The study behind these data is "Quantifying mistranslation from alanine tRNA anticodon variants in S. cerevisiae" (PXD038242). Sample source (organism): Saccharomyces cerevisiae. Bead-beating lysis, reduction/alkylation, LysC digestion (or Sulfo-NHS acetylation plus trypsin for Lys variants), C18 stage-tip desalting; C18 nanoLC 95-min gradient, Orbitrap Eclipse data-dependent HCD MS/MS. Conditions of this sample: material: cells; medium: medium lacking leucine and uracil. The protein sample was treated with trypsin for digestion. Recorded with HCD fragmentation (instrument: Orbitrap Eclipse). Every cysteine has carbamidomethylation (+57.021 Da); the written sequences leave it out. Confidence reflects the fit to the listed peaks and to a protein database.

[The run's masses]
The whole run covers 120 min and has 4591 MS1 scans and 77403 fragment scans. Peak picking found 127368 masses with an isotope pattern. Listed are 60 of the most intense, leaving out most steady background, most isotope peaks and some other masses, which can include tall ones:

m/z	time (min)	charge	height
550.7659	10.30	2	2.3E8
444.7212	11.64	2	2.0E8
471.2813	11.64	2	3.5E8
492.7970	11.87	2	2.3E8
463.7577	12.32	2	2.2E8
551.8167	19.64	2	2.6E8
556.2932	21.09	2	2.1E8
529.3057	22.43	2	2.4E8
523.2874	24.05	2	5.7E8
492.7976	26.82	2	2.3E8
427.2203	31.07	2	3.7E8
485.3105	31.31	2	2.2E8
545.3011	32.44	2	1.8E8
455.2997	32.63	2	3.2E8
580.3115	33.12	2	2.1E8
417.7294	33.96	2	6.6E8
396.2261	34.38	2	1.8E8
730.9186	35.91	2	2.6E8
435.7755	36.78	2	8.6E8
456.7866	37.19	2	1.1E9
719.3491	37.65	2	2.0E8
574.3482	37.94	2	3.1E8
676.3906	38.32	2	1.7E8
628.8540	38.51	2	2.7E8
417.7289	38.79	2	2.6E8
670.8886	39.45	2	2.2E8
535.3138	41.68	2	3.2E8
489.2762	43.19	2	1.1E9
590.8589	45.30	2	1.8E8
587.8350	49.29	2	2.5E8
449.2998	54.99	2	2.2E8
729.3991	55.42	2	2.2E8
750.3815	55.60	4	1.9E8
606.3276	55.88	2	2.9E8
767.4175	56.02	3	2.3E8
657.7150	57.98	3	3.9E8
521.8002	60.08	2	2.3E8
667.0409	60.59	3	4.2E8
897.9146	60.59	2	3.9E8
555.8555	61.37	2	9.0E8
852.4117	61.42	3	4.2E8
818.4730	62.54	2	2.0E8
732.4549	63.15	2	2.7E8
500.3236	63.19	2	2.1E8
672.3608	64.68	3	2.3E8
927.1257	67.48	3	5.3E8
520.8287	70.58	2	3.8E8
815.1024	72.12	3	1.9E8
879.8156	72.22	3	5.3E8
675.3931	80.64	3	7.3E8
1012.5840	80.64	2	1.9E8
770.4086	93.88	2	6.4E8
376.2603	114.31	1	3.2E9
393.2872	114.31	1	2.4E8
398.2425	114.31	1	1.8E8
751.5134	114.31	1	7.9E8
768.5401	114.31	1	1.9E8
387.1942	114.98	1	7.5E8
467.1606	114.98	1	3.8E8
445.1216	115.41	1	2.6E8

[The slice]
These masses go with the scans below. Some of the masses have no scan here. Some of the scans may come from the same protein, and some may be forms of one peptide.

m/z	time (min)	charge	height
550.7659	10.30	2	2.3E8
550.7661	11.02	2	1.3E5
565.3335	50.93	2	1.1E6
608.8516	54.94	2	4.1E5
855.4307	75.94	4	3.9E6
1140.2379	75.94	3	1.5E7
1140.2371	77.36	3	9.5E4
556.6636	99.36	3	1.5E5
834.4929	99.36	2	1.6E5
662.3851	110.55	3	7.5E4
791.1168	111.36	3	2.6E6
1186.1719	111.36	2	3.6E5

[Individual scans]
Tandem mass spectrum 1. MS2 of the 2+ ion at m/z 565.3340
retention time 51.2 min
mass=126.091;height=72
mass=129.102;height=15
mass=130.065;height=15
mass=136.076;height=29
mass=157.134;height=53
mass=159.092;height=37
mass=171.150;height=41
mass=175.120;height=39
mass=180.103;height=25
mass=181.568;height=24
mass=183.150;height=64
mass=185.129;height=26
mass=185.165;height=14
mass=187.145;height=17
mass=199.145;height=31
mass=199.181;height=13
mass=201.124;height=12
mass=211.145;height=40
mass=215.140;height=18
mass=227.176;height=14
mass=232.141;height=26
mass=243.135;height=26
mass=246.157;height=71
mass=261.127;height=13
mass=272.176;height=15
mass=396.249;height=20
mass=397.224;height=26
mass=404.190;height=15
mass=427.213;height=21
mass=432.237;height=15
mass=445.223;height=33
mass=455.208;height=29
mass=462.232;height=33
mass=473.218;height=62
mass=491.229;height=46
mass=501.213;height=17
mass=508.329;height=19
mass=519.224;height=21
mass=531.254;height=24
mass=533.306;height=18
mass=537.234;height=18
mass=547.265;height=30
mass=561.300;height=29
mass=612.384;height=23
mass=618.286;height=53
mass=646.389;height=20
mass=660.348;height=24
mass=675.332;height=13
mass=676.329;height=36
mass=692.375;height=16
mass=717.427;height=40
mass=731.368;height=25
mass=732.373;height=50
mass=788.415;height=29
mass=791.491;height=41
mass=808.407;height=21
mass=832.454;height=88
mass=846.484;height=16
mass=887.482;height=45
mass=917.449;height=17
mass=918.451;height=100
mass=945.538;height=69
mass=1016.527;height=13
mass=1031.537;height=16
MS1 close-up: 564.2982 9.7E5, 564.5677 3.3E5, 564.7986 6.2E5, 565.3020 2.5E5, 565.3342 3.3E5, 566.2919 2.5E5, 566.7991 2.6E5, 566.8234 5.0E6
Top candidate: AIIDALK[Acetyl]TSR
Confidence in the match: 0.99
Source protein: Plasma membrane ATPase 1 (PMA1, P05030) (or a close relative)
What each peak is:
mass=126.091;height=72 = Imm-K(ac)-NH3
mass=129.102;height=15 = ?
mass=130.065;height=15 = ?
mass=136.076;height=29 = ?
mass=157.134;height=53 = a2
mass=159.092;height=37 = ?
mass=171.150;height=41 = ?
mass=175.120;height=39 = y1
mass=180.103;height=25 = ?
mass=181.568;height=24 = ?
mass=183.150;height=64 = ?
mass=185.129;height=26 = b2
mass=185.165;height=14 = ?
mass=187.145;height=17 = ?
mass=199.145;height=31 = ?
mass=199.181;height=13 = ?
mass=201.124;height=12 = ?
mass=211.145;height=40 = ?
mass=215.140;height=18 = ?
mass=227.176;height=14 = ?
mass=232.141;height=26 = ?
mass=243.135;height=26 = ?
mass=246.157;height=71 = ?
mass=261.127;height=13 = ?
mass=272.176;height=15 = ?
mass=396.249;height=20 = ?
mass=397.224;height=26 = ?
mass=404.190;height=15 = ?
mass=427.213;height=21 = ?
mass=432.237;height=15 = ?
mass=445.223;height=33 = ?
mass=455.208;height=29 = ?
mass=462.232;height=33 = ?
mass=473.218;height=62 = ?
mass=491.229;height=46 = ?
mass=501.213;height=17 = ?
mass=508.329;height=19 = ?
mass=519.224;height=21 = ?
mass=531.254;height=24 = ?
mass=533.306;height=18 = y4
mass=537.234;height=18 = ?
mass=547.265;height=30 = ?
mass=561.300;height=29 = ?
mass=612.384;height=23 = ?
mass=618.286;height=53 = ?
mass=646.389;height=20 = y5
mass=660.348;height=24 = ?
mass=675.332;height=13 = ?
mass=676.329;height=36 = ?
mass=692.375;height=16 = ?
mass=717.427;height=40 = y6
mass=731.368;height=25 = ?
mass=732.373;height=50 = ?
mass=788.415;height=29 = ?
mass=791.491;height=41 = ?
mass=808.407;height=21 = ?
mass=832.454;height=88 = y7
mass=846.484;height=16 = ?
mass=887.482;height=45 = ?
mass=917.449;height=17 = ?
mass=918.451;height=100 = ?
mass=945.538;height=69 = y8
mass=1016.527;height=13 = ?
mass=1031.537;height=16 = ?

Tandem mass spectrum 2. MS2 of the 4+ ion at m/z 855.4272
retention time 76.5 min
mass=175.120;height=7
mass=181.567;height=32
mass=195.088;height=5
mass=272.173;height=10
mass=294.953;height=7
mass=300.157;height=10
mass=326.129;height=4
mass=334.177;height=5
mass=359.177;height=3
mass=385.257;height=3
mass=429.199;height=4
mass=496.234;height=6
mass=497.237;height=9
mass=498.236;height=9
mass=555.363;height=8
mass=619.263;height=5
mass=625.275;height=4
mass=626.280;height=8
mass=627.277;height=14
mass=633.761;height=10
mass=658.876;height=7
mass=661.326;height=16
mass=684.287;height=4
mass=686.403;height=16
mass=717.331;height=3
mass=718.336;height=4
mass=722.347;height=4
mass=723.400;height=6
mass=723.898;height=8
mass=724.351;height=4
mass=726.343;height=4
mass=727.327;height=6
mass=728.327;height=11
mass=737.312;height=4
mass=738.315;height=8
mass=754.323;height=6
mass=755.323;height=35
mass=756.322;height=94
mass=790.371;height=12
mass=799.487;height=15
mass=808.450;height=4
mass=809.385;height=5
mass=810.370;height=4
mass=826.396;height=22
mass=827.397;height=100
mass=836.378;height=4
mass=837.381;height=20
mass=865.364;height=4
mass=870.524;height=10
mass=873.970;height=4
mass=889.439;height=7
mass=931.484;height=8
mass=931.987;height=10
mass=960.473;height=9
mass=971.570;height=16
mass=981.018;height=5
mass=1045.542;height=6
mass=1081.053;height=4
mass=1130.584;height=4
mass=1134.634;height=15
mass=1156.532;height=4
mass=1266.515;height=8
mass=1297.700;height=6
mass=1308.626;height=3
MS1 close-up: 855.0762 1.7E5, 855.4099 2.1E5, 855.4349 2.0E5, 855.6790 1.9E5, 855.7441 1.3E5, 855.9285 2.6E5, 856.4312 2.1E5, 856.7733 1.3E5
Top candidate: not identified

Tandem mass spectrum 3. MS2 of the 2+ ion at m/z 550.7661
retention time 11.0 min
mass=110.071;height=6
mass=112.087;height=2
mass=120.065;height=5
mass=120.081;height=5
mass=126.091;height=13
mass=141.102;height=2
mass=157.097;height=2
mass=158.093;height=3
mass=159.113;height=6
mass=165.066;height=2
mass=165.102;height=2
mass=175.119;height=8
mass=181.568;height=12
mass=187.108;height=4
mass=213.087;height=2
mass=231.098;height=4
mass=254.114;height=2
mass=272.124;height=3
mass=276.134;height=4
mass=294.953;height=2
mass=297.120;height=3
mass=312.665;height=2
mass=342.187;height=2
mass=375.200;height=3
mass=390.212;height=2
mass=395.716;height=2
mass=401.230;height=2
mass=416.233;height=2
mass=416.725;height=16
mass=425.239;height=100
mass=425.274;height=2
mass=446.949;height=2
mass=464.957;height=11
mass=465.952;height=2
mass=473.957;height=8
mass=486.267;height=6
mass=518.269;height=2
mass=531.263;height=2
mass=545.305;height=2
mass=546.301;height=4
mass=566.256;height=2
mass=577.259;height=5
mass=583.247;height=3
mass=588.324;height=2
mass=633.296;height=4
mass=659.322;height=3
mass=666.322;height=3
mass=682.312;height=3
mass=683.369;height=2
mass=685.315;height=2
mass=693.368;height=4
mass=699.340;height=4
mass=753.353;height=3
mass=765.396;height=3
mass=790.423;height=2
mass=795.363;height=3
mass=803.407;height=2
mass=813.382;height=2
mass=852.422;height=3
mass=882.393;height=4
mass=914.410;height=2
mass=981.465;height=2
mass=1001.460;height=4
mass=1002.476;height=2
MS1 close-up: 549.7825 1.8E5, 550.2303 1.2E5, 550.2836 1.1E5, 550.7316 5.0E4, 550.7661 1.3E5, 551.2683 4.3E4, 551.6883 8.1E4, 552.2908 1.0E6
Top candidate: VSTQHEK[Acetyl]ET
Confidence in the match: 0.90
Source protein: Plasma membrane ATPase 1 (PMA1, P05030)
What each peak is:
mass=110.071;height=6 = Imm-H
mass=112.087;height=2 = ?
mass=120.065;height=5 = y1
mass=120.081;height=5 = ?
mass=126.091;height=13 = Imm-K(ac)-NH3
mass=141.102;height=2 = ?
mass=157.097;height=2 = ?
mass=158.093;height=3 = ?
mass=159.113;height=6 = a2
mass=165.066;height=2 = ?
mass=165.102;height=2 = ?
mass=175.119;height=8 = ?
mass=181.568;height=12 = ?
mass=187.108;height=4 = b2
mass=213.087;height=2 = ?
mass=231.098;height=4 = y2-H2O
mass=254.114;height=2 = ?
mass=272.124;height=3 = ?
mass=276.134;height=4 = ?
mass=294.953;height=2 = ?
mass=297.120;height=3 = ?
mass=312.665;height=2 = ?
mass=342.187;height=2 = ?
mass=375.200;height=3 = ?
mass=390.212;height=2 = ?
mass=395.716;height=2 = ?
mass=401.230;height=2 = ?
mass=416.233;height=2 = ?
mass=416.725;height=16 = ?
mass=425.239;height=100 = ?
mass=425.274;height=2 = ?
mass=446.949;height=2 = ?
mass=464.957;height=11 = ?
mass=465.952;height=2 = ?
mass=473.957;height=8 = ?
mass=486.267;height=6 = ?
mass=518.269;height=2 = ?
mass=531.263;height=2 = ?
mass=545.305;height=2 = ?
mass=546.301;height=4 = ?
mass=566.256;height=2 = ?
mass=577.259;height=5 = ?
mass=583.247;height=3 = ?
mass=588.324;height=2 = ?
mass=633.296;height=4 = ?
mass=659.322;height=3 = ?
mass=666.322;height=3 = ?
mass=682.312;height=3 = b6
mass=683.369;height=2 = ?
mass=685.315;height=2 = y5
mass=693.368;height=4 = ?
mass=699.340;height=4 = ?
mass=753.353;height=3 = ?
mass=765.396;height=3 = ?
mass=790.423;height=2 = ?
mass=795.363;height=3 = y6-H2O
mass=803.407;height=2 = ?
mass=813.382;height=2 = y6
mass=852.422;height=3 = b7
mass=882.393;height=4 = ?
mass=914.410;height=2 = ?
mass=981.465;height=2 = b8
mass=1001.460;height=4 = y8
mass=1002.476;height=2 = ?

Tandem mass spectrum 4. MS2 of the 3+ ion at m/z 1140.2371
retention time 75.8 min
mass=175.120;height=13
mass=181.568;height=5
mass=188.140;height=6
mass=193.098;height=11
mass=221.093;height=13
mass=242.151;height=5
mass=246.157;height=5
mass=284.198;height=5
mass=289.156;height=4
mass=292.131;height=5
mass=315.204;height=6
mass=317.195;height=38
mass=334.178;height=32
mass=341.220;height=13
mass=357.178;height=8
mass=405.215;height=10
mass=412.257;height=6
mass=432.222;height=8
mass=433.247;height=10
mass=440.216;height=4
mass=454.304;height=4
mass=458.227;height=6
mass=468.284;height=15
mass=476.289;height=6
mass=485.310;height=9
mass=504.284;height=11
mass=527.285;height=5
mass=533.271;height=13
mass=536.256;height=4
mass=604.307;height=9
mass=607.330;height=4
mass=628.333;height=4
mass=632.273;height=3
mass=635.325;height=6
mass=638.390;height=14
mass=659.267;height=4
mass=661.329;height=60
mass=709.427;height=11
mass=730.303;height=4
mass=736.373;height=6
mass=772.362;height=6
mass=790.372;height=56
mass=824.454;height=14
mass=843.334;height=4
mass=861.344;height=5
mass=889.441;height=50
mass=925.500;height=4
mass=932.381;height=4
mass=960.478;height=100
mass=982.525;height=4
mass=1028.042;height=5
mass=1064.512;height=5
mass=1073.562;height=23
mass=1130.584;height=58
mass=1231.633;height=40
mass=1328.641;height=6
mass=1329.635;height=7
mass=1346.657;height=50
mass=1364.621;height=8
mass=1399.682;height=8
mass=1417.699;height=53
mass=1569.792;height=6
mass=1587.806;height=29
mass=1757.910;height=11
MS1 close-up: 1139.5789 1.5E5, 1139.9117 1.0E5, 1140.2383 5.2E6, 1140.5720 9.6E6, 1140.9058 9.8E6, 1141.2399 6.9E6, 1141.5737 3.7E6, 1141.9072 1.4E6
Top candidate: GYLVAMTGDGVNDAPSLK[Acetyl]K[Acetyl]ADTGIAVEGATDAAR
Confidence in the match: 0.90
Source protein: Plasma membrane ATPase 1 (PMA1, P05030) (or a close relative)
What each peak is:
mass=175.120;height=13 = y1
mass=181.568;height=5 = ?
mass=188.140;height=6 = ?
mass=193.098;height=11 = a2
mass=221.093;height=13 = b2
mass=242.151;height=5 = K[Acetyl]A internal
mass=246.157;height=5 = y2
mass=284.198;height=5 = LK[Acetyl] internal
mass=289.156;height=4 = ?
mass=292.131;height=5 = ?
mass=315.204;height=6 = ?
mass=317.195;height=38 = y3
mass=334.178;height=32 = b3
mass=341.220;height=13 = K[Acetyl]K[Acetyl] internal
mass=357.178;height=8 = K[Acetyl]AD internal
mass=405.215;height=10 = ?
mass=412.257;height=6 = K[Acetyl]K[Acetyl]A internal
mass=432.222;height=8 = y4
mass=433.247;height=10 = b4
mass=440.216;height=4 = ?
mass=454.304;height=4 = LK[Acetyl]K[Acetyl] internal
mass=458.227;height=6 = K[Acetyl]ADT internal
mass=468.284;height=15 = PSLK[Acetyl] internal
mass=476.289;height=6 = a5
mass=485.310;height=9 = ?
mass=504.284;height=11 = b5
mass=527.285;height=5 = K[Acetyl]K[Acetyl]AD internal
mass=533.271;height=13 = y5
mass=536.256;height=4 = ?
mass=604.307;height=9 = y6
mass=607.330;height=4 = a6
mass=628.333;height=4 = ?
mass=632.273;height=3 = ?
mass=635.325;height=6 = b6
mass=638.390;height=14 = PSLK[Acetyl]K[Acetyl] internal
mass=659.267;height=4 = ?
mass=661.329;height=60 = y7
mass=709.427;height=11 = PSLK[Acetyl]K[Acetyl]A internal
mass=730.303;height=4 = ?
mass=736.373;height=6 = b7
mass=772.362;height=6 = y8-H2O
mass=790.372;height=56 = y8
mass=824.454;height=14 = ?
mass=843.334;height=4 = ?
mass=861.344;height=5 = ?
mass=889.441;height=50 = y9
mass=925.500;height=4 = ?
mass=932.381;height=4 = ?
mass=960.478;height=100 = y10
mass=982.525;height=4 = ?
mass=1028.042;height=5 = y20++
mass=1064.512;height=5 = b11
mass=1073.562;height=23 = y11
mass=1130.584;height=58 = y12
mass=1231.633;height=40 = y13
mass=1328.641;height=6 = y14-H2O
mass=1329.635;height=7 = y14-NH3
mass=1346.657;height=50 = y14
mass=1364.621;height=8 = b14
mass=1399.682;height=8 = y15-H2O
mass=1417.699;height=53 = y15
mass=1569.792;height=6 = y16-H2O
mass=1587.806;height=29 = y16
mass=1757.910;height=11 = y17

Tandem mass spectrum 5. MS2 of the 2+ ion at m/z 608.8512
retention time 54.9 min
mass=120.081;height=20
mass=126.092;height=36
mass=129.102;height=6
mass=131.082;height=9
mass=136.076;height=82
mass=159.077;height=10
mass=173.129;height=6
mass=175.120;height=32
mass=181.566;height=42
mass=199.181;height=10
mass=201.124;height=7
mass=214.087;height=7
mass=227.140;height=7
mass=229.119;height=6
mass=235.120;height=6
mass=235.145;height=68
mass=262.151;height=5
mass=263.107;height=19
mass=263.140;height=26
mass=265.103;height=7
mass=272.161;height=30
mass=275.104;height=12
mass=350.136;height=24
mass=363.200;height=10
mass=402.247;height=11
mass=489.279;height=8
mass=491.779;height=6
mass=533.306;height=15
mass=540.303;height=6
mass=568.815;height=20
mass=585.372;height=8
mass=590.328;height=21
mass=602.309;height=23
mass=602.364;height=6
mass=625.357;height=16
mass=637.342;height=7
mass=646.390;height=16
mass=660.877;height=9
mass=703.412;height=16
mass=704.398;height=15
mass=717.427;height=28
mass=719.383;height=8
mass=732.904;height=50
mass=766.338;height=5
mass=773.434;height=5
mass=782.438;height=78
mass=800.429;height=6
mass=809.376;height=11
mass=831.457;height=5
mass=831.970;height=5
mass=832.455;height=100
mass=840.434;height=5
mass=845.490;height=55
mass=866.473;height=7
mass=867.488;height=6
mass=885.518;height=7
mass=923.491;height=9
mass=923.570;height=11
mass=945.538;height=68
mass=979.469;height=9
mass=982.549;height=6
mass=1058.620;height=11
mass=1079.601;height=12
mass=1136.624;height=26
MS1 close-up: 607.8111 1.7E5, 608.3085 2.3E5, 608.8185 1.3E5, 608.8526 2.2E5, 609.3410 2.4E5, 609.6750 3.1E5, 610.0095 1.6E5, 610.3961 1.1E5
Against scan 1, this peptide measures about 87.03 Da heavier. The peaks in common include scan 1's y1, y4, y5, y6, y7 and y8. Shifted by that mass: scan 1's b2 to 272.161 (b3 here).
Top candidate: SAIIDALK[Acetyl]TSR
Confidence in the match: 0.99
Source protein: Plasma membrane ATPase 1 (PMA1, P05030) (or a close relative)
What each peak is:
mass=120.081;height=20 = ?
mass=126.092;height=36 = Imm-K(ac)-NH3
mass=129.102;height=6 = ?
mass=131.082;height=9 = a2
mass=136.076;height=82 = ?
mass=159.077;height=10 = b2
mass=173.129;height=6 = ?
mass=175.120;height=32 = y1
mass=181.566;height=42 = ?
mass=199.181;height=10 = ?
mass=201.124;height=7 = ?
mass=214.087;height=7 = ?
mass=227.140;height=7 = ?
mass=229.119;height=6 = ?
mass=235.120;height=6 = ?
mass=235.145;height=68 = ?
mass=262.151;height=5 = y2
mass=263.107;height=19 = ?
mass=263.140;height=26 = ?
mass=265.103;height=7 = ?
mass=272.161;height=30 = b3
mass=275.104;height=12 = ?
mass=350.136;height=24 = ?
mass=363.200;height=10 = y3
mass=402.247;height=11 = ?
mass=489.279;height=8 = ?
mass=491.779;height=6 = ?
mass=533.306;height=15 = y4
mass=540.303;height=6 = ?
mass=568.815;height=20 = ?
mass=585.372;height=8 = ?
mass=590.328;height=21 = ?
mass=602.309;height=23 = ?
mass=602.364;height=6 = ?
mass=625.357;height=16 = ?
mass=637.342;height=7 = ?
mass=646.390;height=16 = y5
mass=660.877;height=9 = ?
mass=703.412;height=16 = ?
mass=704.398;height=15 = ?
mass=717.427;height=28 = y6
mass=719.383;height=8 = ?
mass=732.904;height=50 = ?
mass=766.338;height=5 = ?
mass=773.434;height=5 = ?
mass=782.438;height=78 = ?
mass=800.429;height=6 = ?
mass=809.376;height=11 = ?
mass=831.457;height=5 = ?
mass=831.970;height=5 = ?
mass=832.455;height=100 = y7
mass=840.434;height=5 = ?
mass=845.490;height=55 = ?
mass=866.473;height=7 = ?
mass=867.488;height=6 = ?
mass=885.518;height=7 = ?
mass=923.491;height=9 = ?
mass=923.570;height=11 = ?
mass=945.538;height=68 = y8
mass=979.469;height=9 = ?
mass=982.549;height=6 = ?
mass=1058.620;height=11 = y9
mass=1079.601;height=12 = ?
mass=1136.624;height=26 = ?

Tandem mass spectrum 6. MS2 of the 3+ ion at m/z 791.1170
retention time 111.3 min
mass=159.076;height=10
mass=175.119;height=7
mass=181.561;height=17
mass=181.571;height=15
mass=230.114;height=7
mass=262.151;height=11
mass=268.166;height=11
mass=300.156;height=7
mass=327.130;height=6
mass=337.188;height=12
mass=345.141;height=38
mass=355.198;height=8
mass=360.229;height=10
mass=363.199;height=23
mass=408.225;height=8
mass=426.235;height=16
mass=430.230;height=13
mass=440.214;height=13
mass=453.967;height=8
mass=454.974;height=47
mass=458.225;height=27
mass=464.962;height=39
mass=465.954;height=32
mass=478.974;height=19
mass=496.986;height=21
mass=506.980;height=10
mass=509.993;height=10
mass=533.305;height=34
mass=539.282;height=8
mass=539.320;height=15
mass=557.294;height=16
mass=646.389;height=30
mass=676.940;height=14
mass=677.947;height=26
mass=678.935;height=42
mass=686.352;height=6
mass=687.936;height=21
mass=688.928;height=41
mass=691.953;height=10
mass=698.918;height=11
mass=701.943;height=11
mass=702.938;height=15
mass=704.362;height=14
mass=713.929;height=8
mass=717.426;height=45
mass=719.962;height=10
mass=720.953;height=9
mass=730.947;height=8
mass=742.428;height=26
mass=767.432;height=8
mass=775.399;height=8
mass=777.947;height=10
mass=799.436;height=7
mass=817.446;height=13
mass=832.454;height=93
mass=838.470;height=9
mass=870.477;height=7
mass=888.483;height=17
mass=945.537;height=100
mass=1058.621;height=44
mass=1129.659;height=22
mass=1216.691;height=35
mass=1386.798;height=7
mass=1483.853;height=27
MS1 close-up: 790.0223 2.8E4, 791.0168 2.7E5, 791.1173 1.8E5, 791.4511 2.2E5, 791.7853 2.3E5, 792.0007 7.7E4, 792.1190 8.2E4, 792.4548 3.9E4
Relative to scan 5, the neutral mass is about 1154.64 Da heavier. Recurring here: scan 5's y2, y3, y4, y5, y6, y7, y8 and y9.
Top candidate: SAADIVFLAPGLSAIIDALK[Acetyl]TSR
Confidence in the match: 0.99
Source protein: Plasma membrane ATPase 1 (PMA1, P05030) (or a close relative)
What each peak is:
mass=159.076;height=10 = b2
mass=175.119;height=7 = y1
mass=181.561;height=17 = ?
mass=181.571;height=15 = ?
mass=230.114;height=7 = b3
mass=262.151;height=11 = y2
mass=268.166;height=11 = PGL internal
mass=300.156;height=7 = ADI internal
mass=327.130;height=6 = b4-H2O
mass=337.188;height=12 = ?
mass=345.141;height=38 = b4
mass=355.198;height=8 = PGLS internal
mass=360.229;height=10 = IVF internal
mass=363.199;height=23 = y3
mass=408.225;height=8 = ?
mass=426.235;height=16 = PGLSA internal
mass=430.230;height=13 = a5
mass=440.214;height=13 = b5-H2O
mass=453.967;height=8 = ?
mass=454.974;height=47 = ?
mass=458.225;height=27 = b5
mass=464.962;height=39 = ?
mass=465.954;height=32 = ?
mass=478.974;height=19 = ?
mass=496.986;height=21 = ?
mass=506.980;height=10 = ?
mass=509.993;height=10 = ?
mass=533.305;height=34 = y4
mass=539.282;height=8 = b6-H2O
mass=539.320;height=15 = PGLSAI internal
mass=557.294;height=16 = b6
mass=646.389;height=30 = y5
mass=676.940;height=14 = ?
mass=677.947;height=26 = ?
mass=678.935;height=42 = ?
mass=686.352;height=6 = b7-H2O
mass=687.936;height=21 = ?
mass=688.928;height=41 = ?
mass=691.953;height=10 = ?
mass=698.918;height=11 = ?
mass=701.943;height=11 = ?
mass=702.938;height=15 = ?
mass=704.362;height=14 = b7
mass=713.929;height=8 = ?
mass=717.426;height=45 = y6
mass=719.962;height=10 = ?
mass=720.953;height=9 = ?
mass=730.947;height=8 = ?
mass=742.428;height=26 = y14++
mass=767.432;height=8 = ?
mass=775.399;height=8 = ?
mass=777.947;height=10 = y15++
mass=799.436;height=7 = b8-H2O
mass=817.446;height=13 = b8
mass=832.454;height=93 = y7
mass=838.470;height=9 = ?
mass=870.477;height=7 = b9-H2O
mass=888.483;height=17 = b9
mass=945.537;height=100 = y8
mass=1058.621;height=44 = y9
mass=1129.659;height=22 = y10
mass=1216.691;height=35 = y11
mass=1386.798;height=7 = y13
mass=1483.853;height=27 = y14

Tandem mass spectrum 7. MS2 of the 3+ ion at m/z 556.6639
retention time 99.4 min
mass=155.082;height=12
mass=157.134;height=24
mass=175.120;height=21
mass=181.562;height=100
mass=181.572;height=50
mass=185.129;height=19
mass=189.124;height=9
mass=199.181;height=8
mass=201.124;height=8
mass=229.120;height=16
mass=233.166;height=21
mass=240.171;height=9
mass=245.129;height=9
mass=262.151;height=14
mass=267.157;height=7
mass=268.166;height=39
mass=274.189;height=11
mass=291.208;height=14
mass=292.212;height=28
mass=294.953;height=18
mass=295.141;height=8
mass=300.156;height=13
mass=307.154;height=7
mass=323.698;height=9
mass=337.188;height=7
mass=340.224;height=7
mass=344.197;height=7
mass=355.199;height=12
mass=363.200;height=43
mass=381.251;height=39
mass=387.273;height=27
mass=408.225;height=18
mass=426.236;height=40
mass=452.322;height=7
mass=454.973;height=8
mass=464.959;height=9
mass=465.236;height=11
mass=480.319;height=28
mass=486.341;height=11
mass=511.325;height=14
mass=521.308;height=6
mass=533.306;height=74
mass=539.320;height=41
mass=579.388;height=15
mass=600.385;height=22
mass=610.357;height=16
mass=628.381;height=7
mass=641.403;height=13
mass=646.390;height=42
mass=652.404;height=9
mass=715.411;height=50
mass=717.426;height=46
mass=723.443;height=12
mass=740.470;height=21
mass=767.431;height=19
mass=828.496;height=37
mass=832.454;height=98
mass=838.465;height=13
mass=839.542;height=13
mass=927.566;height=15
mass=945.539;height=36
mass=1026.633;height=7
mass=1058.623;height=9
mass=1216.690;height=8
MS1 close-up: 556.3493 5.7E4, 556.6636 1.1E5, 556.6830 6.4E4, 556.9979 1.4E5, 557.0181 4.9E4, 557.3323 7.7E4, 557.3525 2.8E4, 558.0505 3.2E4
Compared with scan 5, this peptide measures about 451.28 Da heavier. Shared peaks include that scan's y2, y3, y4, y5, y6, y7, y8 and y9. Shifted by that mass: scan 5's b2 to 610.357 (b7 here), b3 to 723.443 (b8 here).
Top candidate: LAPGLSAIIDALK[Acetyl]TSR
Confidence in the match: 0.99
Source protein: Plasma membrane ATPase 1 (PMA1, P05030) (or a close relative)
What each peak is:
mass=155.082;height=12 = ?
mass=157.134;height=24 = a2
mass=175.120;height=21 = y1
mass=181.562;height=100 = ?
mass=181.572;height=50 = ?
mass=185.129;height=19 = b2
mass=189.124;height=9 = ?
mass=199.181;height=8 = ?
mass=201.124;height=8 = ?
mass=229.120;height=16 = ?
mass=233.166;height=21 = ?
mass=240.171;height=9 = ?
mass=245.129;height=9 = ?
mass=262.151;height=14 = y2
mass=267.157;height=7 = y4++
mass=268.166;height=39 = PGL internal
mass=274.189;height=11 = ?
mass=291.208;height=14 = ?
mass=292.212;height=28 = ?
mass=294.953;height=18 = ?
mass=295.141;height=8 = ?
mass=300.156;height=13 = IDA internal
mass=307.154;height=7 = ?
mass=323.698;height=9 = y5++
mass=337.188;height=7 = ?
mass=340.224;height=7 = ?
mass=344.197;height=7 = ?
mass=355.199;height=12 = PGLS internal
mass=363.200;height=43 = y3
mass=381.251;height=39 = ?
mass=387.273;height=27 = ?
mass=408.225;height=18 = ?
mass=426.236;height=40 = PGLSA internal
mass=452.322;height=7 = ?
mass=454.973;height=8 = ?
mass=464.959;height=9 = ?
mass=465.236;height=11 = ?
mass=480.319;height=28 = ?
mass=486.341;height=11 = ?
mass=511.325;height=14 = a6
mass=521.308;height=6 = b6-H2O
mass=533.306;height=74 = y4
mass=539.320;height=41 = b6
mass=579.388;height=15 = ?
mass=600.385;height=22 = ?
mass=610.357;height=16 = b7
mass=628.381;height=7 = y5-H2O
mass=641.403;height=13 = ?
mass=646.390;height=42 = y5
mass=652.404;height=9 = ?
mass=715.411;height=50 = ?
mass=717.426;height=46 = y6
mass=723.443;height=12 = b8
mass=740.470;height=21 = ?
mass=767.431;height=19 = ?
mass=828.496;height=37 = ?
mass=832.454;height=98 = y7
mass=838.465;height=13 = ?
mass=839.542;height=13 = ?
mass=927.566;height=15 = ?
mass=945.539;height=36 = y8
mass=1026.633;height=7 = ?
mass=1058.623;height=9 = y9
mass=1216.690;height=8 = y11

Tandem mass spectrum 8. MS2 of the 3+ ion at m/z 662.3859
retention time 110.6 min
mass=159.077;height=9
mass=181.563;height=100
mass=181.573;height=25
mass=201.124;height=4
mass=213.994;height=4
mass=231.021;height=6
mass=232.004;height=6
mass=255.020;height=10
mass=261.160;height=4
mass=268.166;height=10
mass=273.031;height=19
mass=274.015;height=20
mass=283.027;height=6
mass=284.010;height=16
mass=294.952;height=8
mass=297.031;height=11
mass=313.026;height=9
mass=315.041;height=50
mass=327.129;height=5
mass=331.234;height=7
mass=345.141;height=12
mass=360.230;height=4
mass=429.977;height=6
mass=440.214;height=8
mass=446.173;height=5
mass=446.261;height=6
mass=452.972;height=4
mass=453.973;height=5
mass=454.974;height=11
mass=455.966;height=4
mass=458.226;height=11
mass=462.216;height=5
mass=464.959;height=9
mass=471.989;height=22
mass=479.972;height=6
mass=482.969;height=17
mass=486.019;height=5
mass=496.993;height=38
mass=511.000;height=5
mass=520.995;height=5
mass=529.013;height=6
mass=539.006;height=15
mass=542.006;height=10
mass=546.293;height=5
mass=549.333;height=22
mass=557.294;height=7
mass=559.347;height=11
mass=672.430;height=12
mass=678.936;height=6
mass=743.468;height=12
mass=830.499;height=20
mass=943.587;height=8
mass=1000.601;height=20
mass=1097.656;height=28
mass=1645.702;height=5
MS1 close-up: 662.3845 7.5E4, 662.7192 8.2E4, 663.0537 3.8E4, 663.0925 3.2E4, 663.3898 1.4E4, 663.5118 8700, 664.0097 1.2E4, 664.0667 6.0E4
Against scan 6, this peptide measures about 386.19 Da lighter. Recurring here: scan 6's b2, b4, b5 and b6. Moved by the same mass: that scan's y6 to 331.234 (y3 here), y7 to 446.261 (y4 here), y8 to 559.347 (y5 here), y9 to 672.430 (y6 here), y10 to 743.468 (y7 here).
Top candidate: SAADIVFLAPGLSAIIDALK
Confidence in the match: 0.99
Source protein: Plasma membrane ATPase 1 (PMA1, P05030) (or a close relative)
What each peak is:
mass=159.077;height=9 = b2
mass=181.563;height=100 = ?
mass=181.573;height=25 = ?
mass=201.124;height=4 = ?
mass=213.994;height=4 = ?
mass=231.021;height=6 = ?
mass=232.004;height=6 = ?
mass=255.020;height=10 = ?
mass=261.160;height=4 = ?
mass=268.166;height=10 = PGL internal
mass=273.031;height=19 = ?
mass=274.015;height=20 = ?
mass=283.027;height=6 = ?
mass=284.010;height=16 = ?
mass=294.952;height=8 = ?
mass=297.031;height=11 = ?
mass=313.026;height=9 = ?
mass=315.041;height=50 = ?
mass=327.129;height=5 = b4-H2O
mass=331.234;height=7 = y3
mass=345.141;height=12 = b4
mass=360.230;height=4 = IVF internal
mass=429.977;height=6 = ?
mass=440.214;height=8 = b5-H2O
mass=446.173;height=5 = ?
mass=446.261;height=6 = y4
mass=452.972;height=4 = ?
mass=453.973;height=5 = ?
mass=454.974;height=11 = ?
mass=455.966;height=4 = ?
mass=458.226;height=11 = b5
mass=462.216;height=5 = ?
mass=464.959;height=9 = ?
mass=471.989;height=22 = ?
mass=479.972;height=6 = ?
mass=482.969;height=17 = ?
mass=486.019;height=5 = ?
mass=496.993;height=38 = ?
mass=511.000;height=5 = ?
mass=520.995;height=5 = ?
mass=529.013;height=6 = ?
mass=539.006;height=15 = ?
mass=542.006;height=10 = ?
mass=546.293;height=5 = ?
mass=549.333;height=22 = y11++
mass=557.294;height=7 = b6
mass=559.347;height=11 = y5
mass=672.430;height=12 = y6
mass=678.936;height=6 = ?
mass=743.468;height=12 = y7
mass=830.499;height=20 = y8
mass=943.587;height=8 = y9
mass=1000.601;height=20 = y10
mass=1097.656;height=28 = y11
mass=1645.702;height=5 = ?

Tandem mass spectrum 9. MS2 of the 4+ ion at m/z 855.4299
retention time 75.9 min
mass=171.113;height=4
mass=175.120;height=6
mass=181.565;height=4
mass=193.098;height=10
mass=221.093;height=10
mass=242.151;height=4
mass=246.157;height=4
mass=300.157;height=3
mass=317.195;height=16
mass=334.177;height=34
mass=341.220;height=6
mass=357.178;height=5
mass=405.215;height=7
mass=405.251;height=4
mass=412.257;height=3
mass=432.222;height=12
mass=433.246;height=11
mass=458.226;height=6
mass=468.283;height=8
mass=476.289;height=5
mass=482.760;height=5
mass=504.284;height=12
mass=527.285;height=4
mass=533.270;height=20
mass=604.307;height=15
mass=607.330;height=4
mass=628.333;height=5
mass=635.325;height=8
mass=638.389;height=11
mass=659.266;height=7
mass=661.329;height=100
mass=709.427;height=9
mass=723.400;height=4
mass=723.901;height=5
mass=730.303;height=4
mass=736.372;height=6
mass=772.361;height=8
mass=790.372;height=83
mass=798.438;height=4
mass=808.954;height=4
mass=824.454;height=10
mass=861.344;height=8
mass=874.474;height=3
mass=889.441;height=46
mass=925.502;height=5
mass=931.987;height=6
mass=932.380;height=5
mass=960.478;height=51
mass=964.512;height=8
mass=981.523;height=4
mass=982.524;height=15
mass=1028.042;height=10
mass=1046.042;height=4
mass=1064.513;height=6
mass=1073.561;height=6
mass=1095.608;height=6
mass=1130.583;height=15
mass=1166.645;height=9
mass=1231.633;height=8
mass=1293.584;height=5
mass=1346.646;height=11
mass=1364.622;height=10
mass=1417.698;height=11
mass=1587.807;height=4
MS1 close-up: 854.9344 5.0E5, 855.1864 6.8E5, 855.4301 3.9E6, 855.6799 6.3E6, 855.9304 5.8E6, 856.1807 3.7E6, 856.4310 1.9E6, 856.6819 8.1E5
Same neutral mass as scan 4, at another charge and at about the same time. Shared peaks include scan 4's y9, y10, y11, y12, y13, y15, y16 and y20++.
Top candidate: GYLVAMTGDGVNDAPSLK[Acetyl]K[Acetyl]ADTGIAVEGATDAAR
Confidence in the match: 0.90
Source protein: Plasma membrane ATPase 1 (PMA1, P05030) (or a close relative)
What each peak is:
mass=171.113;height=4 = VA internal
mass=175.120;height=6 = y1
mass=181.565;height=4 = ?
mass=193.098;height=10 = a2
mass=221.093;height=10 = b2
mass=242.151;height=4 = K[Acetyl]A internal
mass=246.157;height=4 = y2
mass=300.157;height=3 = AVE internal
mass=317.195;height=16 = y3
mass=334.177;height=34 = b3
mass=341.220;height=6 = K[Acetyl]K[Acetyl] internal
mass=357.178;height=5 = K[Acetyl]AD internal
mass=405.215;height=7 = ?
mass=405.251;height=4 = a4
mass=412.257;height=3 = K[Acetyl]K[Acetyl]A internal
mass=432.222;height=12 = y4
mass=433.246;height=11 = b4
mass=458.226;height=6 = K[Acetyl]ADT internal
mass=468.283;height=8 = PSLK[Acetyl] internal
mass=476.289;height=5 = a5
mass=482.760;height=5 = ?
mass=504.284;height=12 = b5
mass=527.285;height=4 = K[Acetyl]K[Acetyl]AD internal
mass=533.270;height=20 = y5
mass=604.307;height=15 = y6
mass=607.330;height=4 = a6
mass=628.333;height=5 = ?
mass=635.325;height=8 = b6
mass=638.389;height=11 = PSLK[Acetyl]K[Acetyl] internal
mass=659.266;height=7 = ?
mass=661.329;height=100 = y7
mass=709.427;height=9 = PSLK[Acetyl]K[Acetyl]A internal
mass=723.400;height=4 = ?
mass=723.901;height=5 = ?
mass=730.303;height=4 = ?
mass=736.372;height=6 = b7
mass=772.361;height=8 = y8-H2O
mass=790.372;height=83 = y8
mass=798.438;height=4 = ?
mass=808.954;height=4 = ?
mass=824.454;height=10 = ?
mass=861.344;height=8 = ?
mass=874.474;height=3 = ?
mass=889.441;height=46 = y9
mass=925.502;height=5 = ?
mass=931.987;height=6 = ?
mass=932.380;height=5 = ?
mass=960.478;height=51 = y10
mass=964.512;height=8 = ?
mass=981.523;height=4 = ?
mass=982.524;height=15 = ?
mass=1028.042;height=10 = y20++
mass=1046.042;height=4 = ?
mass=1064.513;height=6 = b11
mass=1073.561;height=6 = y11
mass=1095.608;height=6 = ?
mass=1130.583;height=15 = y12
mass=1166.645;height=9 = ?
mass=1231.633;height=8 = y13
mass=1293.584;height=5 = b13
mass=1346.646;height=11 = ?
mass=1364.622;height=10 = b14
mass=1417.698;height=11 = y15
mass=1587.807;height=4 = y16

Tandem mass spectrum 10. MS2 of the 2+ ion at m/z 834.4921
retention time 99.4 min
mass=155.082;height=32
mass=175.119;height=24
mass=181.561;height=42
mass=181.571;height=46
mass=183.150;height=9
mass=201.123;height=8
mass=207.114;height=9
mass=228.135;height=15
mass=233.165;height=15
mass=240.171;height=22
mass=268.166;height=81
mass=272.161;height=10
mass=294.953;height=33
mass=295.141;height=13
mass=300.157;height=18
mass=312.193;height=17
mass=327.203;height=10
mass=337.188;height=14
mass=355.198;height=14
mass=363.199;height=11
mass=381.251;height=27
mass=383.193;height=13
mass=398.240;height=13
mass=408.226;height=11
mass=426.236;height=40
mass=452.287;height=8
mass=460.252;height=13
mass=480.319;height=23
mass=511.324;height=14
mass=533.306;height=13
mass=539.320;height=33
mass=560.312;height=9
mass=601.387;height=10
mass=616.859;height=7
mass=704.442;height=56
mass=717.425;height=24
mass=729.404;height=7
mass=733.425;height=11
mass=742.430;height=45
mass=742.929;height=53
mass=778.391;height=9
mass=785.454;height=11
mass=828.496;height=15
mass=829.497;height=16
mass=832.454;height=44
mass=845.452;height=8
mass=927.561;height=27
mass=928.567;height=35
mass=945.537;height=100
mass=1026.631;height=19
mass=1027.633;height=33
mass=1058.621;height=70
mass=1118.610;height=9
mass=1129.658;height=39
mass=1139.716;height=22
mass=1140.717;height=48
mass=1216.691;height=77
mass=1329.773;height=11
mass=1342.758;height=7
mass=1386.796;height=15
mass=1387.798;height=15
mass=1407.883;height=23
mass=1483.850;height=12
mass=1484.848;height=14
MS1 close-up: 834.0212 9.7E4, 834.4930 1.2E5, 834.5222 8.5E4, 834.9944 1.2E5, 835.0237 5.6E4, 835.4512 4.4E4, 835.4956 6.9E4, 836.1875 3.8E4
Same neutral mass as scan 7, in a different charge state and at about the same time. Shared peaks include that scan's y1, y3, y4, y6, y7, y8, y9 and y11.
Top candidate: LAPGLSAIIDALK[Acetyl]TSR
Confidence in the match: 0.99
Source protein: Plasma membrane ATPase 1 (PMA1, P05030) (or a close relative)
What each peak is:
mass=155.082;height=32 = ?
mass=175.119;height=24 = y1
mass=181.561;height=42 = ?
mass=181.571;height=46 = ?
mass=183.150;height=9 = ?
mass=201.123;height=8 = ?
mass=207.114;height=9 = ?
mass=228.135;height=15 = ?
mass=233.165;height=15 = ?
mass=240.171;height=22 = ?
mass=268.166;height=81 = PGL internal
mass=272.161;height=10 = LSA internal
mass=294.953;height=33 = ?
mass=295.141;height=13 = ?
mass=300.157;height=18 = IDA internal
mass=312.193;height=17 = ?
mass=327.203;height=10 = ?
mass=337.188;height=14 = ?
mass=355.198;height=14 = PGLS internal
mass=363.199;height=11 = y3
mass=381.251;height=27 = ?
mass=383.193;height=13 = ?
mass=398.240;height=13 = ?
mass=408.226;height=11 = ?
mass=426.236;height=40 = PGLSA internal
mass=452.287;height=8 = b5
mass=460.252;height=13 = ?
mass=480.319;height=23 = ?
mass=511.324;height=14 = a6
mass=533.306;height=13 = y4
mass=539.320;height=33 = b6
mass=560.312;height=9 = ?
mass=601.387;height=10 = ?
mass=616.859;height=7 = ?
mass=704.442;height=56 = ?
mass=717.425;height=24 = y6
mass=729.404;height=7 = ?
mass=733.425;height=11 = y14-H2O++
mass=742.430;height=45 = y14++
mass=742.929;height=53 = y14++ 13C
mass=778.391;height=9 = ?
mass=785.454;height=11 = ?
mass=828.496;height=15 = ?
mass=829.497;height=16 = ?
mass=832.454;height=44 = y7
mass=845.452;height=8 = ?
mass=927.561;height=27 = ?
mass=928.567;height=35 = ?
mass=945.537;height=100 = y8
mass=1026.631;height=19 = ?
mass=1027.633;height=33 = ?
mass=1058.621;height=70 = y9
mass=1118.610;height=9 = ?
mass=1129.658;height=39 = y10
mass=1139.716;height=22 = ?
mass=1140.717;height=48 = ?
mass=1216.691;height=77 = y11
mass=1329.773;height=11 = y12
mass=1342.758;height=7 = ?
mass=1386.796;height=15 = y13
mass=1387.798;height=15 = y13 13C
mass=1407.883;height=23 = ?
mass=1483.850;height=12 = y14
mass=1484.848;height=14 = y14 13C

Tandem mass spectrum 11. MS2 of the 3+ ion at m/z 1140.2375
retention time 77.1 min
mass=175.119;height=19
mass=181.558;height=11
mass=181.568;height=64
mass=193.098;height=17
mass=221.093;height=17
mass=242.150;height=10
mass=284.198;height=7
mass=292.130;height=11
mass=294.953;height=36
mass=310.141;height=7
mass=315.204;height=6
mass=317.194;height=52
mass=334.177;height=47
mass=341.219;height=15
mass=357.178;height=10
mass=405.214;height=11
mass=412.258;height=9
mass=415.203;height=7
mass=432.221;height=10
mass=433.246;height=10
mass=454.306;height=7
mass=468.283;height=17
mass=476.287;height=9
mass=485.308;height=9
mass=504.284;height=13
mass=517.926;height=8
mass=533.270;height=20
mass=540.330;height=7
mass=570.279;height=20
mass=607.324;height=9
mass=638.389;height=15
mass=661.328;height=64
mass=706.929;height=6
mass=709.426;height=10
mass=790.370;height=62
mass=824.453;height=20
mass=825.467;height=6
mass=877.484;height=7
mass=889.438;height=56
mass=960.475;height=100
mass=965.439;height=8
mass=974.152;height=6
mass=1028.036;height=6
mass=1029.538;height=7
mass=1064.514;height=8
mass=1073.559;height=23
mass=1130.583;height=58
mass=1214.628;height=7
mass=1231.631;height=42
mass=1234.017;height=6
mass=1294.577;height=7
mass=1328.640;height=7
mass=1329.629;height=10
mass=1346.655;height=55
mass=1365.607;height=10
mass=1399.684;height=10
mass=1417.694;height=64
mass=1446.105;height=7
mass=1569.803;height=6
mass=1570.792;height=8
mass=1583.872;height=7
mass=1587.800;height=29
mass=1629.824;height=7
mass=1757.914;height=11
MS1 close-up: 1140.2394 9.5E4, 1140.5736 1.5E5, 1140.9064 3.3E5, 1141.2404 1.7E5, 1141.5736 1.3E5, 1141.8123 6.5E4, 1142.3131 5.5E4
Same neutral mass as scan 9, in a different charge state. Recurring here: scan 9's y9, y10, y11, y12, y13, y15, y16 and y20++.
Top candidate: GYLVAMTGDGVNDAPSLK[Acetyl]K[Acetyl]ADTGIAVEGATDAAR
Confidence in the match: 0.90
Source protein: Plasma membrane ATPase 1 (PMA1, P05030) (or a close relative)
What each peak is:
mass=175.119;height=19 = y1
mass=181.558;height=11 = ?
mass=181.568;height=64 = ?
mass=193.098;height=17 = a2
mass=221.093;height=17 = b2
mass=242.150;height=10 = K[Acetyl]A internal
mass=284.198;height=7 = LK[Acetyl] internal
mass=292.130;height=11 = ?
mass=294.953;height=36 = ?
mass=310.141;height=7 = ?
mass=315.204;height=6 = ?
mass=317.194;height=52 = y3
mass=334.177;height=47 = b3
mass=341.219;height=15 = K[Acetyl]K[Acetyl] internal
mass=357.178;height=10 = K[Acetyl]AD internal
mass=405.214;height=11 = ?
mass=412.258;height=9 = K[Acetyl]K[Acetyl]A internal
mass=415.203;height=7 = ?
mass=432.221;height=10 = y4
mass=433.246;height=10 = b4
mass=454.306;height=7 = LK[Acetyl]K[Acetyl] internal
mass=468.283;height=17 = PSLK[Acetyl] internal
mass=476.287;height=9 = a5
mass=485.308;height=9 = ?
mass=504.284;height=13 = b5
mass=517.926;height=8 = ?
mass=533.270;height=20 = y5
mass=540.330;height=7 = ?
mass=570.279;height=20 = ?
mass=607.324;height=9 = ?
mass=638.389;height=15 = PSLK[Acetyl]K[Acetyl] internal
mass=661.328;height=64 = y7
mass=706.929;height=6 = ?
mass=709.426;height=10 = PSLK[Acetyl]K[Acetyl]A internal
mass=790.370;height=62 = y8
mass=824.453;height=20 = ?
mass=825.467;height=6 = ?
mass=877.484;height=7 = ?
mass=889.438;height=56 = y9
mass=960.475;height=100 = y10
mass=965.439;height=8 = b10
mass=974.152;height=6 = ?
mass=1028.036;height=6 = y20++
mass=1029.538;height=7 = ?
mass=1064.514;height=8 = b11
mass=1073.559;height=23 = y11
mass=1130.583;height=58 = y12
mass=1214.628;height=7 = ?
mass=1231.631;height=42 = y13
mass=1234.017;height=6 = ?
mass=1294.577;height=7 = ?
mass=1328.640;height=7 = y14-H2O
mass=1329.629;height=10 = y14-NH3
mass=1346.655;height=55 = y14
mass=1365.607;height=10 = ?
mass=1399.684;height=10 = y15-H2O
mass=1417.694;height=64 = y15
mass=1446.105;height=7 = ?
mass=1569.803;height=6 = y16-H2O
mass=1570.792;height=8 = y16-NH3
mass=1583.872;height=7 = ?
mass=1587.800;height=29 = y16
mass=1629.824;height=7 = ?
mass=1757.914;height=11 = y17

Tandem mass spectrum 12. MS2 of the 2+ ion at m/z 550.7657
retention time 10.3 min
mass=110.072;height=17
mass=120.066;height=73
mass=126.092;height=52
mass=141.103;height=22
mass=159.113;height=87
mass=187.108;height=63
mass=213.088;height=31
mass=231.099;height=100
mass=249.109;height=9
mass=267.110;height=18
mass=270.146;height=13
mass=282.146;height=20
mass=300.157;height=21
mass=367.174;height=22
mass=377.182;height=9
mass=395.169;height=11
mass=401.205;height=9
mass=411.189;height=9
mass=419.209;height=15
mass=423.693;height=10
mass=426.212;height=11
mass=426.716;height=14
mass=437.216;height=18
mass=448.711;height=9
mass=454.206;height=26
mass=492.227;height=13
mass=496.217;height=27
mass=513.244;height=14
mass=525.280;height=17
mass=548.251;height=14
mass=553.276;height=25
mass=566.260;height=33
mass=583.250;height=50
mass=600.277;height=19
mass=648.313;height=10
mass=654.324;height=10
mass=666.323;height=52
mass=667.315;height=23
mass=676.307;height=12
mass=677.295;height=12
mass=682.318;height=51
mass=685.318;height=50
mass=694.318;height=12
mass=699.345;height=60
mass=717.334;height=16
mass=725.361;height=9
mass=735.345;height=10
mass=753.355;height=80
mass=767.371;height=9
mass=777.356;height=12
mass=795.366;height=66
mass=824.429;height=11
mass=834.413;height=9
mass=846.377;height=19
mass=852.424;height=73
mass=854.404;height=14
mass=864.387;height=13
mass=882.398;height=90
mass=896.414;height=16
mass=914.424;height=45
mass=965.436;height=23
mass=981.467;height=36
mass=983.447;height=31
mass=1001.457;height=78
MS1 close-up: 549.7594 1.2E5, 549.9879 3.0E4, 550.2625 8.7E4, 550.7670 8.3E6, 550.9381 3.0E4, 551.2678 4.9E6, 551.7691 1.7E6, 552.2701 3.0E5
Same precursor as scan 3. The peaks in common include that scan's b2, b6, b7, b8, y1, y5 and y8.
Top candidate: VSTQHEK[Acetyl]ET
Confidence in the match: 0.99
Source protein: Plasma membrane ATPase 1 (PMA1, P05030)
What each peak is:
mass=110.072;height=17 = Imm-H
mass=120.066;height=73 = y1
mass=126.092;height=52 = Imm-K(ac)-NH3
mass=141.103;height=22 = ?
mass=159.113;height=87 = a2
mass=187.108;height=63 = b2
mass=213.088;height=31 = ?
mass=231.099;height=100 = y2-H2O
mass=249.109;height=9 = y2
mass=267.110;height=18 = HE internal
mass=270.146;height=13 = b3-H2O
mass=282.146;height=20 = EK[Acetyl]-H2O internal
mass=300.157;height=21 = EK[Acetyl] internal
mass=367.174;height=22 = TQH internal
mass=377.182;height=9 = ?
mass=395.169;height=11 = QHE internal
mass=401.205;height=9 = y3-H2O
mass=411.189;height=9 = ?
mass=419.209;height=15 = ?
mass=423.693;height=10 = ?
mass=426.212;height=11 = ?
mass=426.716;height=14 = b7++
mass=437.216;height=18 = HEK[Acetyl] internal
mass=448.711;height=9 = y7-H2O++
mass=454.206;height=26 = STQH internal
mass=492.227;height=13 = y8-H2O++
mass=496.217;height=27 = TQHE internal
mass=513.244;height=14 = ?
mass=525.280;height=17 = a5
mass=548.251;height=14 = ?
mass=553.276;height=25 = b5
mass=566.260;height=33 = HEK[Acetyl]E internal
mass=583.250;height=50 = ?
mass=600.277;height=19 = ?
mass=648.313;height=10 = ?
mass=654.324;height=10 = a6
mass=666.323;height=52 = ?
mass=667.315;height=23 = ?
mass=676.307;height=12 = ?
mass=677.295;height=12 = ?
mass=682.318;height=51 = b6
mass=685.318;height=50 = y5
mass=694.318;height=12 = ?
mass=699.345;height=60 = ?
mass=717.334;height=16 = ?
mass=725.361;height=9 = ?
mass=735.345;height=10 = ?
mass=753.355;height=80 = ?
mass=767.371;height=9 = ?
mass=777.356;height=12 = ?
mass=795.366;height=66 = y6-H2O
mass=824.429;height=11 = a7
mass=834.413;height=9 = b7-H2O
mass=846.377;height=19 = ?
mass=852.424;height=73 = b7
mass=854.404;height=14 = ?
mass=864.387;height=13 = ?
mass=882.398;height=90 = ?
mass=896.414;height=16 = y7-H2O
mass=914.424;height=45 = y7
mass=965.436;height=23 = ?
mass=981.467;height=36 = b8
mass=983.447;height=31 = y8-H2O
mass=1001.457;height=78 = y8

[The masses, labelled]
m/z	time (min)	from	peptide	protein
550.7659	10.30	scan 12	VSTQHEK[Acetyl]ET	PMA1
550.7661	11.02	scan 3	VSTQHEK[Acetyl]ET	PMA1
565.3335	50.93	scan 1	AIIDALK[Acetyl]TSR	PMA1 (or a close relative)
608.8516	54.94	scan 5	SAIIDALK[Acetyl]TSR	PMA1 (or a close relative)
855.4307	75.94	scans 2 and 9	GYLVAMTGDGVNDAPSLK[Acetyl]K[Acetyl]ADTGIAVEGATDAAR	PMA1 (or a close relative)
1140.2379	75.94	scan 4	GYLVAMTGDGVNDAPSLK[Acetyl]K[Acetyl]ADTGIAVEGATDAAR	PMA1 (or a close relative)
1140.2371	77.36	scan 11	GYLVAMTGDGVNDAPSLK[Acetyl]K[Acetyl]ADTGIAVEGATDAAR	PMA1 (or a close relative)
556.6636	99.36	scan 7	LAPGLSAIIDALK[Acetyl]TSR	PMA1 (or a close relative)
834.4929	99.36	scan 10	LAPGLSAIIDALK[Acetyl]TSR	PMA1 (or a close relative)
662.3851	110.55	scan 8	SAADIVFLAPGLSAIIDALK	PMA1 (or a close relative)
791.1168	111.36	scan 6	SAADIVFLAPGLSAIIDALK[Acetyl]TSR	PMA1 (or a close relative)
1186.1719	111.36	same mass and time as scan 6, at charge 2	SAADIVFLAPGLSAIIDALK[Acetyl]TSR	PMA1 (or a close relative)

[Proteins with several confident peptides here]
- Scans 1, 3, 4, 5, 6, 7, 8, 9, 10, 11 and 12: 7 peptides of Plasma membrane ATPase 1 (PMA1, P05030). These scans cover residues 626-682 and 910-918 of its 918 residues. 6 of the peptides could also come from a close relative.